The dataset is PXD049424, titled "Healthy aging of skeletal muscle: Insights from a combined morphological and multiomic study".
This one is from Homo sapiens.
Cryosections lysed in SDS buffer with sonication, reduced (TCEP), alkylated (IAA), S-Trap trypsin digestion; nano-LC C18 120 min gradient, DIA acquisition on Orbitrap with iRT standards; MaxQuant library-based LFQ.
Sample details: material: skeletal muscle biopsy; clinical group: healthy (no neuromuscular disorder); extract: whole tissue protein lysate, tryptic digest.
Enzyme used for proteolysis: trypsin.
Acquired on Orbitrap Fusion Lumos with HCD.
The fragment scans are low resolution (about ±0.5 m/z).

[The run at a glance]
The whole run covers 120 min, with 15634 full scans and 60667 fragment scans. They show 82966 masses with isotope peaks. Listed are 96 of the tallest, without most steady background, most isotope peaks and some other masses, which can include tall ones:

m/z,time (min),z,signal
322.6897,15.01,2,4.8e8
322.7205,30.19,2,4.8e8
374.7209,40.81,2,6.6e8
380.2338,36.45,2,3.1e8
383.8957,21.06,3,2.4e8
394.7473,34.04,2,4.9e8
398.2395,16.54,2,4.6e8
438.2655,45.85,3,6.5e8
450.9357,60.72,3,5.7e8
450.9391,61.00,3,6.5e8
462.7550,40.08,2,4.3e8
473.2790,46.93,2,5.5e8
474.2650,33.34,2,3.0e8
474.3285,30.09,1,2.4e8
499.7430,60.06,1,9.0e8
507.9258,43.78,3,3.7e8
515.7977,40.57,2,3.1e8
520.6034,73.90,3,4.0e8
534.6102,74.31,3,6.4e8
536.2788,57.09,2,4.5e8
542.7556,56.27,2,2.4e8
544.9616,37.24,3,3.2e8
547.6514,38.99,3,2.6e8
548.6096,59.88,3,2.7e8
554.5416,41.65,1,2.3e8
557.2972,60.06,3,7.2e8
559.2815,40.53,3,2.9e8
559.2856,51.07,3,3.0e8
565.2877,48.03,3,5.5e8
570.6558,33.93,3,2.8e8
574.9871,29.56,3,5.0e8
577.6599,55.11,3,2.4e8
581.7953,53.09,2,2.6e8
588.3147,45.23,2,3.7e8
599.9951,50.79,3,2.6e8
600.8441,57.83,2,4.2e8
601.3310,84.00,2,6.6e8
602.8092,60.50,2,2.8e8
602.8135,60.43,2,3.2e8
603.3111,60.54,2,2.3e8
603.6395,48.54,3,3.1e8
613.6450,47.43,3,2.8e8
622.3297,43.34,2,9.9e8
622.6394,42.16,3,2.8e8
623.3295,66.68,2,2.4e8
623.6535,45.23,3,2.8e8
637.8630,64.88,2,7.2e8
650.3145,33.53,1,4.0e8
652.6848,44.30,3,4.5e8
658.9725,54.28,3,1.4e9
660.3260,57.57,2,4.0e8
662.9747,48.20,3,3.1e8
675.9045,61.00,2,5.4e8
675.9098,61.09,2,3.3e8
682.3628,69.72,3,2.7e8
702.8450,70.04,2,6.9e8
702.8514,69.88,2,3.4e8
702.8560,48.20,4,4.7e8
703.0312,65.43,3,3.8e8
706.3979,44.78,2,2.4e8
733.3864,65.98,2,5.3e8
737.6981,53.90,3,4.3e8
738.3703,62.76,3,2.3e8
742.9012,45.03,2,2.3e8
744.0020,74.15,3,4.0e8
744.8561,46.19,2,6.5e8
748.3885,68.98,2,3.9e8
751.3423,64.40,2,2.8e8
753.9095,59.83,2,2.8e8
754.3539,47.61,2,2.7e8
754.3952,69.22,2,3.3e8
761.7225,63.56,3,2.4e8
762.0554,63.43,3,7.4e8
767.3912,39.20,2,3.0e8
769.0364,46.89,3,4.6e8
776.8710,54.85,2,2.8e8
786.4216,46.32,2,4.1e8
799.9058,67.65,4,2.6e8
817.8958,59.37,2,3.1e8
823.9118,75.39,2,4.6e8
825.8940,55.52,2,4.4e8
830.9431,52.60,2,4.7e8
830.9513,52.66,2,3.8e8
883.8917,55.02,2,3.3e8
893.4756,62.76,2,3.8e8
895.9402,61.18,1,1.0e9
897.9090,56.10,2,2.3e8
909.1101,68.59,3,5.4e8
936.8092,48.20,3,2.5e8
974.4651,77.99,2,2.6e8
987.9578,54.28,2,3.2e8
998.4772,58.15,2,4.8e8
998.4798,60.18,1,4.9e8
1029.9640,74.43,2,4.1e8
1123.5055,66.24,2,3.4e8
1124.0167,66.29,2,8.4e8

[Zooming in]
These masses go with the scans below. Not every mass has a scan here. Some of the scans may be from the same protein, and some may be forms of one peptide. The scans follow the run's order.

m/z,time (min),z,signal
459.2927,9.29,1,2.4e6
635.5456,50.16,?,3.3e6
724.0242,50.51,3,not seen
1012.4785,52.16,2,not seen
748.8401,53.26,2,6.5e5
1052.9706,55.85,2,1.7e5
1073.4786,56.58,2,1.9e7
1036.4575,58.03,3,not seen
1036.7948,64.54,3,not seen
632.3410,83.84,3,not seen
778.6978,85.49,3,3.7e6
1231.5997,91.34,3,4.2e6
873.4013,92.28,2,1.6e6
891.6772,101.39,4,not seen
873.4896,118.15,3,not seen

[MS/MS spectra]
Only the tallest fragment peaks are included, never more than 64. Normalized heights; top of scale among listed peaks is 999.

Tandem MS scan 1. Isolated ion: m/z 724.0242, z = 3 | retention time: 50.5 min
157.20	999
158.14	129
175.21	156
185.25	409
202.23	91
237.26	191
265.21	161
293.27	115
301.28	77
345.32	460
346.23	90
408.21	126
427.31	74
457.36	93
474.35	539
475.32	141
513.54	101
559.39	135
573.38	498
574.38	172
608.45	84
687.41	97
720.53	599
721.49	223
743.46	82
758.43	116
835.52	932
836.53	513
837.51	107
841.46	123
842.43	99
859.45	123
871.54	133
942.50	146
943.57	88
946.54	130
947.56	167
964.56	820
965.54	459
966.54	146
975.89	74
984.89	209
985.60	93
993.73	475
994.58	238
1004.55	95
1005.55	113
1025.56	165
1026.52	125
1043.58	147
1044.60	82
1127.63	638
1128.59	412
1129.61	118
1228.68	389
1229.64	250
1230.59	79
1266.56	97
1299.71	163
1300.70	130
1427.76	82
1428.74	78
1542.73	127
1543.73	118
Assigned peaks: 175.21 -> y1, 345.32 -> y3, 474.35 -> y4, 573.38 -> y5, 720.53 -> y6, 835.52 -> y7, 964.56 -> y8, 1127.63 -> y9, 1228.68 -> y10, 1299.71 -> y11, 1427.76 -> y12, 1542.73 -> y13, 993.73 -> y17^2+, 185.25 -> b2, 743.46 -> b7, 871.54 -> b8, 942.50 -> b9, 1043.58 -> b10, 457.36 -> y4-17, 946.54 -> y8-18, 947.56 -> y8-17, 427.31 -> b8-18^2+, 1025.56 -> b10-18, 513.54 -> b10-18^2+, 157.20 -> a2 or y1-18, 475.32 -> y4 isotope, 574.38 -> y5 isotope, 721.49 -> y6 isotope, 836.53 -> y7 isotope, 943.57 -> b9 isotope, 965.54 -> y8 isotope, 1026.52 -> b10-18 isotope, 1044.60 -> b10 isotope, 1128.59 -> y9 isotope, 1229.64 -> y10 isotope, 1300.70 -> y11 isotope, 1428.74 -> y12 isotope, 1543.73 -> y13 isotope
First choice: AISNNKDQATYEDFVEGLR - 0.90
Protein: Myosin light chain 1/3, skeletal muscle isoform (MYL1, P05976)

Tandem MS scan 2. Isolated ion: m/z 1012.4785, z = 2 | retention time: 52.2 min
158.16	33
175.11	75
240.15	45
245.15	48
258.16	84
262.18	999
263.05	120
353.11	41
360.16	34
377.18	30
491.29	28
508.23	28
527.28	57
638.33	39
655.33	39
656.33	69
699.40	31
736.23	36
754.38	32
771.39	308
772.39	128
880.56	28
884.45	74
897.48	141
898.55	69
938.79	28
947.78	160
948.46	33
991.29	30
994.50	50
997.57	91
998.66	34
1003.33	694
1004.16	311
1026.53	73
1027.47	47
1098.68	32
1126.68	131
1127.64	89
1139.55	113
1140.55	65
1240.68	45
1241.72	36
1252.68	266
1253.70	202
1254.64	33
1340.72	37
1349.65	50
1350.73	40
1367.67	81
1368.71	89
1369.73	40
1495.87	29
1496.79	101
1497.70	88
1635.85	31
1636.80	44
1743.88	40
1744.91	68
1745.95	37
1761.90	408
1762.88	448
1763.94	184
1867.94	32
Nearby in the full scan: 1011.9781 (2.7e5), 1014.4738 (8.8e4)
Assigned peaks: 175.11 -> y1, 262.18 -> y2, 377.18 -> y3, 508.23 -> y4, 655.33 -> y5, 897.48 -> y7, 1026.53 -> y8, 1139.55 -> y9, 1252.68 -> y10, 1367.67 -> y11, 1496.79 -> y12, 947.78 -> y15^2+, 258.16 -> b2, 527.28 -> b4, 656.33 -> b5, 771.39 -> b6, 884.45 -> b7, 997.57 -> b8, 1126.68 -> b9, 1240.68 -> b10, 1368.71 -> b11, 1761.90 -> b14, 158.16 -> y1-17, 245.15 -> y2-17, 360.16 -> y3-17, 491.29 -> y4-17, 1349.65 -> y11-18, 1635.85 -> y13-17, 240.15 -> b2-18, 353.11 -> b3-18, 754.38 -> b6-17, 1743.88 -> b14-18, 1744.91 -> b14-17, 1098.68 -> a9, 1340.72 -> a11, 1003.33 -> p-18^2+, 772.39 -> b6 isotope, 898.55 -> y7 isotope, 998.66 -> b8 isotope, 1027.47 -> y8 isotope, 1127.64 -> b9 isotope, 1140.55 -> y9 isotope, 1241.72 -> b10 isotope, 1253.70 -> y10 isotope, 1369.73 -> b11 isotope, 1497.70 -> y12 isotope, 1745.95 -> b14-17 isotope, 1762.88 -> b14 isotope
First choice: EQIREDILENQFMDSR picked at isotope +1 - 0.90
Protein: Glutathione S-transferase Mu 2 (GSTM2, P28161)

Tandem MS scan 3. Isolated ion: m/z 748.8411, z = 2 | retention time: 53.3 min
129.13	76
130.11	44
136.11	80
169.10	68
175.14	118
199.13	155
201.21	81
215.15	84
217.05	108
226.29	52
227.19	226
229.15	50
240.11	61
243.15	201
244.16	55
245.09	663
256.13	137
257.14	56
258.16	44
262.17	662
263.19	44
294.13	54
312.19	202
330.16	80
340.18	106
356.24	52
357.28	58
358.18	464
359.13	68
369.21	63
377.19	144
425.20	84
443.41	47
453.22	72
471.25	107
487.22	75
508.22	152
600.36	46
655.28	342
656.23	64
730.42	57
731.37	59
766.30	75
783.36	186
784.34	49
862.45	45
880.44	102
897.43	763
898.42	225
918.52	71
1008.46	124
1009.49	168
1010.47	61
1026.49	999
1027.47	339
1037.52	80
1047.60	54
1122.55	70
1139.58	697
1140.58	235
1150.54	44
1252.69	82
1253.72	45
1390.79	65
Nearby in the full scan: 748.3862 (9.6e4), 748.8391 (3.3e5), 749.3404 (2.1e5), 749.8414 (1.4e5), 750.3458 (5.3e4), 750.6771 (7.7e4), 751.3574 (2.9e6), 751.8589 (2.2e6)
Assigned peaks: 175.14 -> y1, 262.17 -> y2, 377.19 -> y3, 508.22 -> y4, 655.28 -> y5, 783.36 -> y6, 897.43 -> y7, 1026.49 -> y8, 1139.58 -> y9, 1252.69 -> y10, 245.09 -> b2, 358.18 -> b3, 471.25 -> b4, 600.36 -> b5, 766.30 -> y6-17, 880.44 -> y7-17, 1008.46 -> y8-18, 1009.49 -> y8-17, 1122.55 -> y9-17, 227.19 -> b2-18, 340.18 -> b3-18, 453.22 -> b4-18, 217.05 -> a2, 330.16 -> a3, 656.23 -> y5 isotope, 784.34 -> y6 isotope, 898.42 -> y7 isotope, 1010.47 -> y8-17 isotope, 1027.47 -> y8 isotope, 1140.58 -> y9 isotope, 1253.72 -> y10 isotope
First choice: EDILENQFMDSR - 0.99
Protein: Glutathione S-transferase Mu 2 (GSTM2, P28161)

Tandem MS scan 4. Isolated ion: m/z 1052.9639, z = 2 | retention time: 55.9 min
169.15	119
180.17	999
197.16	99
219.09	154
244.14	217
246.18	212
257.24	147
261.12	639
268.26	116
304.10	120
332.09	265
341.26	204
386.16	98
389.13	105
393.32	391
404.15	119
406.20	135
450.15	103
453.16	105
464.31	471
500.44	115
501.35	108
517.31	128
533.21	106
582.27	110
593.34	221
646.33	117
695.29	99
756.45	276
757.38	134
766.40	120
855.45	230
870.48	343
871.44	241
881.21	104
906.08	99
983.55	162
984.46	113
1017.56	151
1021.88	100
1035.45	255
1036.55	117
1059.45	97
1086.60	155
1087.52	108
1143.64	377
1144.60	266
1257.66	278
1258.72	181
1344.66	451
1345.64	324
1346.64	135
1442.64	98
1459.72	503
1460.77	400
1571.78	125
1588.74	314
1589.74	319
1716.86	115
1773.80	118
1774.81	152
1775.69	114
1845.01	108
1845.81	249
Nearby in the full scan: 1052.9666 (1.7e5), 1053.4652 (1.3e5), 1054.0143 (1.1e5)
Assigned peaks: 246.18 -> y2, 393.32 -> y3, 464.31 -> y4, 593.34 -> y5, 756.45 -> y6, 870.48 -> y7, 983.55 -> y8, 1086.60 -> y9, 1143.64 -> y10, 1257.66 -> y11, 1344.66 -> y12, 1459.72 -> y13, 1588.74 -> y14, 1716.86 -> y15, 1773.80 -> y16, 261.12 -> b2, 332.09 -> b3, 389.13 -> b4, 517.31 -> b5, 646.33 -> b6, 1442.64 -> y13-17, 1571.78 -> y14-17, 244.14 -> b2-17, 304.10 -> a3, 757.38 -> y6 isotope, 871.44 -> y7 isotope, 984.46 -> y8 isotope, 1087.52 -> y9 isotope, 1144.60 -> y10 isotope, 1258.72 -> y11 isotope, 1345.64 -> y12 isotope, 1460.77 -> y13 isotope, 1589.74 -> y14 isotope, 1774.81 -> y16 isotope
First choice: LM[+15.9949]AGQEDSNGCINYEAFVK - 0.99
Protein: Myosin light chain 1/3, skeletal muscle isoform (MYL1, P05976) (or a close relative)

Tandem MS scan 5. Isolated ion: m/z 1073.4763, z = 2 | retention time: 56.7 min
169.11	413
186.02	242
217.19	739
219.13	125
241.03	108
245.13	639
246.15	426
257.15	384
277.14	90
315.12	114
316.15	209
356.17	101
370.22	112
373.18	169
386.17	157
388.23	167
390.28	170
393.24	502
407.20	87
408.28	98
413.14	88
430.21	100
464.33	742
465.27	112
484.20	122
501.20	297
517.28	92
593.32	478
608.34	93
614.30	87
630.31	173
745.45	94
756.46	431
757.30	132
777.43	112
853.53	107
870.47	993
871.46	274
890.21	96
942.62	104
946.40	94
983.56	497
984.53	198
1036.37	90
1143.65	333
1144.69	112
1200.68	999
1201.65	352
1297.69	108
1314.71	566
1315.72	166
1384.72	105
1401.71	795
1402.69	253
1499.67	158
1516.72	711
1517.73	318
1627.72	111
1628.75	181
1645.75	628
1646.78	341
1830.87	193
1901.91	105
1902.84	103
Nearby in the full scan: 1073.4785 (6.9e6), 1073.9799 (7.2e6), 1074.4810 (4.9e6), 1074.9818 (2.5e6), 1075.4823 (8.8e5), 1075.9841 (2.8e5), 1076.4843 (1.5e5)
Against scan 4, the neutral mass is about 41.02 Da heavier. The peaks in common include that scan's y3, y4, y5, y6, y7 and y8. Moved by the same mass: scan 4's b3 to 373.18 (b4 here).
Assigned peaks: 393.24 -> y3, 464.33 -> y4, 593.32 -> y5, 756.46 -> y6, 870.47 -> y7, 983.56 -> y8, 1143.65 -> y9, 1200.68 -> y10, 1314.71 -> y11, 1401.71 -> y12, 1516.72 -> y13, 1645.75 -> y14, 1830.87 -> y16, 1901.91 -> y17, 245.13 -> b2, 316.15 -> b3, 373.18 -> b4, 501.20 -> b5, 630.31 -> b6, 745.45 -> b7, 946.40 -> b9, 853.53 -> y7-17, 1297.69 -> y11-17, 1384.72 -> y12-17, 1499.67 -> y13-17, 1627.72 -> y14-18, 1628.75 -> y14-17, 942.62 -> y17-18^2+, 356.17 -> b4-17, 484.20 -> b5-17, 217.19 -> a2, 465.27 -> y4 isotope, 757.30 -> y6 isotope, 871.46 -> y7 isotope, 984.53 -> y8 isotope, 1144.69 -> y9 isotope, 1201.65 -> y10 isotope, 1315.72 -> y11 isotope, 1402.69 -> y12 isotope, 1517.73 -> y13 isotope, 1646.78 -> y14 isotope, 1902.84 -> y17 isotope
First choice: LMAGQEDSNGC[+57.0215]INYEAFVK - 0.90
Protein: Myosin light chain 1/3, skeletal muscle isoform (MYL1, P05976) (or a close relative)

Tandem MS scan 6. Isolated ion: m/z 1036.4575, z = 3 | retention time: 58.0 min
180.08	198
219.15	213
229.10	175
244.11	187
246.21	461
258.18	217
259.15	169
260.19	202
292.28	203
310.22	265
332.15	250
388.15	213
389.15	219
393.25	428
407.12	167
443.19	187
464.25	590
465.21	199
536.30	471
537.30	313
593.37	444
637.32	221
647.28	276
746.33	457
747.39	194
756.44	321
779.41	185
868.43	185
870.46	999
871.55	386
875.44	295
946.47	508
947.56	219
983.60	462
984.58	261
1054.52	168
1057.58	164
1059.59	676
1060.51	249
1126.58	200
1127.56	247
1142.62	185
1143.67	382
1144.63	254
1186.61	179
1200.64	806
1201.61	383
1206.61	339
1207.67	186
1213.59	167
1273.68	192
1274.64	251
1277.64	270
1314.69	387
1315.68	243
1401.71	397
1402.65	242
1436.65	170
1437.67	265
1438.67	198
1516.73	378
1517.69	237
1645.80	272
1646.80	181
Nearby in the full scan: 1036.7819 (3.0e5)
Compared with scan 4, the neutral mass is about 1002.44 Da heavier. The peaks in common include that scan's y2, y3, y4, y5, y6, y7 and y8.
Assigned peaks: 246.21 -> y2, 393.25 -> y3, 464.25 -> y4, 593.37 -> y5, 756.44 -> y6, 870.46 -> y7, 983.60 -> y8, 1143.67 -> y9, 1200.64 -> y10, 1314.69 -> y11, 1401.71 -> y12, 1516.73 -> y13, 1645.80 -> y14, 260.19 -> b2, 389.15 -> b3, 647.28 -> b5, 746.33 -> b6, 875.44 -> b7, 946.47 -> b8, 1059.59 -> b9, 1206.61 -> b10, 1277.64 -> b11, 1126.58 -> y9-17, 465.21 -> y4 isotope, 747.39 -> b6 isotope, 871.55 -> y7 isotope, 947.56 -> b8 isotope, 984.58 -> y8 isotope, 1060.51 -> b9 isotope, 1144.63 -> y9 isotope, 1201.61 -> y10 isotope, 1207.67 -> b10 isotope, 1315.68 -> y11 isotope, 1402.65 -> y12 isotope, 1517.69 -> y13 isotope, 1646.80 -> y14 isotope
First choice: MKEEEVEALM[+15.9949]AGQEDSNGC[+57.0215]INYEAFVK - 0.99
Protein: Myosin light chain 1/3, skeletal muscle isoform (MYL1, P05976)

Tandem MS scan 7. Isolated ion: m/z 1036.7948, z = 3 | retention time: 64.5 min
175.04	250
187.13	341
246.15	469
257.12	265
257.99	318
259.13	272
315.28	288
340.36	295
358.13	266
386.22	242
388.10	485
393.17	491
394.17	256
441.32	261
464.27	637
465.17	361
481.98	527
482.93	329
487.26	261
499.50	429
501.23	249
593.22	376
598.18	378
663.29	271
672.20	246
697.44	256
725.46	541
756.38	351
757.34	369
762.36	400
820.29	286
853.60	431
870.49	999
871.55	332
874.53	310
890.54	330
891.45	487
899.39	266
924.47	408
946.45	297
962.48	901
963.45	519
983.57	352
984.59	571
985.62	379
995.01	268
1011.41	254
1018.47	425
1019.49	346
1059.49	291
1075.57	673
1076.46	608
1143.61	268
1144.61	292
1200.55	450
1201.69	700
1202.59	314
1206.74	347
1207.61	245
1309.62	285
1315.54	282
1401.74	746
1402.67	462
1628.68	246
Assigned peaks: 246.15 -> y2, 393.17 -> y3, 464.27 -> y4, 593.22 -> y5, 756.38 -> y6, 870.49 -> y7, 983.57 -> y8, 1143.61 -> y9, 1200.55 -> y10, 1401.74 -> y12, 663.29 -> b5, 762.36 -> b6, 891.45 -> b7, 962.48 -> b8, 481.98 -> b8^2+, 1075.57 -> b9, 1206.74 -> b10, 1628.68 -> y14-17, 871.55 -> y7 isotope, 963.45 -> b8 isotope, 1207.61 -> b10 isotope, 1402.67 -> y12 isotope
First choice: M[+15.9949]KEEEVEALMAGQEDSNGC[+57.0215]INYEAFVK picked at isotope +1 - 0.45; else M[+15.9949]KEEEVEALMAGQEDSN[+0.9840]GC[+57.0215]INYEAFVK - 0.40; else other - 0.15
Protein: Myosin light chain 1/3, skeletal muscle isoform (MYL1, P05976)

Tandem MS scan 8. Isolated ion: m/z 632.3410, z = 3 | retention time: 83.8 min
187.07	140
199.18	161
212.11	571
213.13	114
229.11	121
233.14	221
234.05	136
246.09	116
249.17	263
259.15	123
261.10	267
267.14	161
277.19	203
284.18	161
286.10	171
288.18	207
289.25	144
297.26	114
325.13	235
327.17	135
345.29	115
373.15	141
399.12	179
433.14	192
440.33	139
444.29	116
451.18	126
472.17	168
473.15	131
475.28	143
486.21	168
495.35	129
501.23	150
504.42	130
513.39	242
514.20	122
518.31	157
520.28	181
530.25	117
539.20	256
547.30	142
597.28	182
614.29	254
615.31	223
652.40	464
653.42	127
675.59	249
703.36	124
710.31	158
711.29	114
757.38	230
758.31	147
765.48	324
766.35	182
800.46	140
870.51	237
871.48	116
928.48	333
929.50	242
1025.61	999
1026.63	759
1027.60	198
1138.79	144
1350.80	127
Assigned peaks: 284.18 -> y2, 539.20 -> y5, 652.40 -> y6, 765.48 -> y7, 928.48 -> y8, 1025.61 -> y9, 513.39 -> y9^2+, 1138.79 -> y10, 675.59 -> y12^2+, 399.12 -> b4, 757.38 -> b7, 870.51 -> b8, 267.14 -> y2-17, 475.28 -> b9-18^2+, 518.31 -> a5, 653.42 -> y6 isotope, 766.35 -> y7 isotope, 871.48 -> b8 isotope, 929.50 -> y8 isotope, 1026.63 -> y9 isotope
First choice: LGLDFPNLPYLID[-18.0106]GTHK - 0.55; else LGLDFPNLPYLIDGT[-18.0106]HK - 0.30; else other - 0.15
Protein: Glutathione S-transferase Mu 2 (GSTM2, P28161)

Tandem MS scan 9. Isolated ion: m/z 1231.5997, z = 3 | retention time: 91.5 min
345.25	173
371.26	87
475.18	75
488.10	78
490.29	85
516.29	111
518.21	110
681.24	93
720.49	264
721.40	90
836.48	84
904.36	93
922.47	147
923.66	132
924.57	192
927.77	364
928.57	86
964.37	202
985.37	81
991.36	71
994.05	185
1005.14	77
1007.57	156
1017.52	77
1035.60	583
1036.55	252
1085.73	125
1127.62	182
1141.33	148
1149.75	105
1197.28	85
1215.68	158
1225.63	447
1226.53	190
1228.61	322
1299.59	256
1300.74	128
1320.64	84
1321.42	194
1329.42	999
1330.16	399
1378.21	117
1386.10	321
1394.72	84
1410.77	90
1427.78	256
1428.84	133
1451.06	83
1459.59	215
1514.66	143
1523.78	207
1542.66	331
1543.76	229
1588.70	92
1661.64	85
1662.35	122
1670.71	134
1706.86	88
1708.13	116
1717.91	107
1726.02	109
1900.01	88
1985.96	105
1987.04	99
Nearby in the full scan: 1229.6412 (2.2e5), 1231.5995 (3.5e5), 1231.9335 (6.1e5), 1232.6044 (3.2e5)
Assigned peaks: 345.25 -> y3, 720.49 -> y6, 964.37 -> y8, 1127.62 -> y9, 1228.61 -> y10, 1299.59 -> y11, 1427.78 -> y12, 1542.66 -> y13, 1670.71 -> y14, 1900.01 -> y16, 994.05 -> y17^2+, 1215.68 -> y21^2+, 1329.42 -> y23^2+, 1386.10 -> y24^2+, 924.57 -> y24^3+, 1459.59 -> y25^2+, 1523.78 -> y26^2+, 1588.70 -> y27^2+, 1661.64 -> y28^2+, 371.26 -> b3, 922.47 -> b7, 1035.60 -> b8, 1394.72 -> b11, 1706.86 -> b14, 1410.77 -> y12-17, 1320.64 -> y23-18^2+, 1017.52 -> b8-18, 490.29 -> a4, 1007.57 -> a8, 518.21 -> b4 or b8^2+, 1225.63 -> p-18^3+, 721.40 -> y6 isotope, 1036.55 -> b8 isotope, 1300.74 -> y11 isotope, 1428.84 -> y12 isotope, 1543.76 -> y13 isotope
First choice: KIEFEQFLPMMQAISNN[+0.9840]KDQATYEDFVEGLR - 0.40; else KIEFEQFLPMMQAISNNKDQ[+0.9840]ATYEDFVEGLR - 0.25; else KIEFEQFLPMMQAISN[+0.9840]NKDQATYEDFVEGLR - 0.25
Protein: Myosin light chain 1/3, skeletal muscle isoform (MYL1, P05976)

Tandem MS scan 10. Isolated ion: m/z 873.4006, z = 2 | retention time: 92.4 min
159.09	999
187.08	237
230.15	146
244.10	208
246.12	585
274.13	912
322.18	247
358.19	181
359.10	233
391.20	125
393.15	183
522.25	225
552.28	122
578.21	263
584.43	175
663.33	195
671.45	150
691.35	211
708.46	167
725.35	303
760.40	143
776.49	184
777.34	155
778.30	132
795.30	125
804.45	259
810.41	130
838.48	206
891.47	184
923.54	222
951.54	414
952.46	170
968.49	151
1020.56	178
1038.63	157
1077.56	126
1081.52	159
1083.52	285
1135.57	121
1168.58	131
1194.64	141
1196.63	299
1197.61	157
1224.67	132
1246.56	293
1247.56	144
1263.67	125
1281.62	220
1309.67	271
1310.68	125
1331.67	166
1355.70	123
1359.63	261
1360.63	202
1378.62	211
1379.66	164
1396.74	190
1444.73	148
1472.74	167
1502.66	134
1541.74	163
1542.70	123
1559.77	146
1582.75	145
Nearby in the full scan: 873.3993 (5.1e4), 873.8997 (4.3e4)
Assigned peaks: 358.19 -> y3, 578.21 -> y5, 725.35 -> y6, 968.49 -> y8, 1083.52 -> y9, 1246.56 -> y10, 663.33 -> b5, 1168.58 -> b9, 1502.66 -> y12-17, 760.40 -> b6-18, 159.09 -> Imm-W, 1247.56 -> y10 isotope
First choice: LISWYDNEFGYS[-18.0106]NR - 0.85; else other - 0.15
Protein: Glyceraldehyde-3-phosphate dehydrogenase (GAPDH, P04406)

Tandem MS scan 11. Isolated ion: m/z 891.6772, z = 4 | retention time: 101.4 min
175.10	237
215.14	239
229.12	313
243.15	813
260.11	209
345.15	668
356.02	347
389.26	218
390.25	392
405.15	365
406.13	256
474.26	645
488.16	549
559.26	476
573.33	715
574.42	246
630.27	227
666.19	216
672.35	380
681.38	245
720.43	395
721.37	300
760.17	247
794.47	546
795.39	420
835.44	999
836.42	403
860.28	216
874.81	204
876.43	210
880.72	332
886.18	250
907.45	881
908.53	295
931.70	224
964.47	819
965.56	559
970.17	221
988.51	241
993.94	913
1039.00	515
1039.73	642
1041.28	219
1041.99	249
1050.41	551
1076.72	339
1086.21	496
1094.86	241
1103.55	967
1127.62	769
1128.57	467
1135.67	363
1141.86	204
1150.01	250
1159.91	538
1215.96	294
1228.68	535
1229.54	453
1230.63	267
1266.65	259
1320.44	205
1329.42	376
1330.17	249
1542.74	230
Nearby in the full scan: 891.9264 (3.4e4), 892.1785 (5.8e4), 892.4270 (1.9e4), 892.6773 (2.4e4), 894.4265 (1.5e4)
Relative to scan 1, the neutral mass is about 1393.63 Da heavier. Shared peaks include that scan's y5, y6, y7, y8, y9, y10, y13 and y17^2+.
Assigned peaks: 175.10 -> y1, 345.15 -> y3, 474.26 -> y4, 573.33 -> y5, 720.43 -> y6, 835.44 -> y7, 964.47 -> y8, 1127.62 -> y9, 1228.68 -> y10, 1542.74 -> y13, 993.94 -> y17^2+, 1050.41 -> y18^2+, 1150.01 -> y20^2+, 1329.42 -> y23^2+, 243.15 -> b2, 390.25 -> b3, 260.11 -> b4^2+, 794.47 -> b6, 907.45 -> b7, 1135.67 -> b9, 1266.65 -> b10, 630.27 -> b5-17, 215.14 -> a2, 574.42 -> y5 isotope, 836.42 -> y7 isotope, 908.53 -> b7 isotope, 965.56 -> y8 isotope, 1128.57 -> y9 isotope, 1229.54 -> y10 isotope
First choice: IEFEQFLPMMQAISNNKDQATYEDFVEGLR - 0.99
Protein: Myosin light chain 1/3, skeletal muscle isoform (MYL1, P05976)

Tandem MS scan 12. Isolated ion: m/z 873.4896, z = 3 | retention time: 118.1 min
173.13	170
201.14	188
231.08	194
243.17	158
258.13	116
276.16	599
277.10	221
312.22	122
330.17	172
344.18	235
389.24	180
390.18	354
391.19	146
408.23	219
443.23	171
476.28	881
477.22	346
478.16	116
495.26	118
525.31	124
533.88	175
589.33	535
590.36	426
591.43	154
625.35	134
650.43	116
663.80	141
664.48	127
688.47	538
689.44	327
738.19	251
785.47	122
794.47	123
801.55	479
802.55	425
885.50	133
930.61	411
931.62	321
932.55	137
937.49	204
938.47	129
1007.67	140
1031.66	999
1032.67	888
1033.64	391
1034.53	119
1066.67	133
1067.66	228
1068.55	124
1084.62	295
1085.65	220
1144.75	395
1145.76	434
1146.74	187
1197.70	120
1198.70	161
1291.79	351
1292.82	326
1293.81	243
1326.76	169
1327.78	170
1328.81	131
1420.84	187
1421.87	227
Assigned peaks: 389.24 -> y3, 476.28 -> y4, 589.33 -> y5, 688.47 -> y6, 801.55 -> y7, 930.61 -> y8, 1031.66 -> y9, 1144.75 -> y10, 1291.79 -> y11, 1420.84 -> y12, 1066.67 -> y19^2+, 390.18 -> b3, 885.50 -> b8, 443.23 -> b8^2+, 1198.70 -> b11, 1327.78 -> b12, 664.48 -> b12^2+, 738.19 -> b13^2+, 794.47 -> b14^2+, 1067.66 -> b10-18, 785.47 -> b14-18^2+, 258.13 -> b2-18 or y2-18, 276.16 -> y2 or b2, 477.22 -> y4 isotope, 1292.82 -> y11 isotope, 1328.81 -> b12 isotope
First choice: FKNPPVN[+0.9840]SLSLEFLTELVISLEK - 0.35; else FKNPPVNSLSLEFLTELVISLEK picked at isotope +1 - 0.25; else FKN[+0.9840]PPVNSLSLEFLTELVISLEK - 0.20; else other - 0.20
Protein: Enoyl-CoA delta isomerase 1, mitochondrial (ECI1, P42126), if the peptide is right

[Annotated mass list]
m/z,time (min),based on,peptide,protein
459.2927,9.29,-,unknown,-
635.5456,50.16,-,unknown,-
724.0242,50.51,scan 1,AISNNKDQATYEDFVEGLR,MYL1
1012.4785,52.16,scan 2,EQIREDILENQFMDSR picked at isotope +1,GSTM2
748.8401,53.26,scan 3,EDILENQFMDSR,GSTM2
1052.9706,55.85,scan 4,LM[+15.9949]AGQEDSNGCINYEAFVK,MYL1 (or a close relative)
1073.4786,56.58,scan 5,LMAGQEDSNGC[+57.0215]INYEAFVK,MYL1 (or a close relative)
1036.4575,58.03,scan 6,MKEEEVEALM[+15.9949]AGQEDSNGC[+57.0215]INYEAFVK,MYL1
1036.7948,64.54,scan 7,M[+15.9949]KEEEVEALMAGQEDSNGC[+57.0215]INYEAFVK picked at isotope +1 (uncertain),MYL1
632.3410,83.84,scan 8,LGLDFPNLPYLID[-18.0106]GTHK (site uncertain),GSTM2
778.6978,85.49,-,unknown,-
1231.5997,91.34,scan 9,KIEFEQFLPMMQAISNN[+0.9840]KDQATYEDFVEGLR (site uncertain),MYL1
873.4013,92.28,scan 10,LISWYDNEFGYS[-18.0106]NR,GAPDH
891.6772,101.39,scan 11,IEFEQFLPMMQAISNNKDQATYEDFVEGLR,MYL1
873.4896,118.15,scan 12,FKNPPVN[+0.9840]SLSLEFLTELVISLEK (only a guess),"ECI1, if the peptide is right"

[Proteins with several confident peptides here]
- Scans 1, 4, 5, 6, 7, 9 and 11: 5 peptides of Myosin light chain 1/3, skeletal muscle isoform (MYL1, P05976). These scans cover residues 107-137 and 163-189 of its 194 residues. 1 of the peptides could also come from a close relative.
- Scans 2, 3 and 8: 3 peptides of Glutathione S-transferase Mu 2 (GSTM2, P28161). These scans cover residues 53-69 and 93-108 of its 218 residues.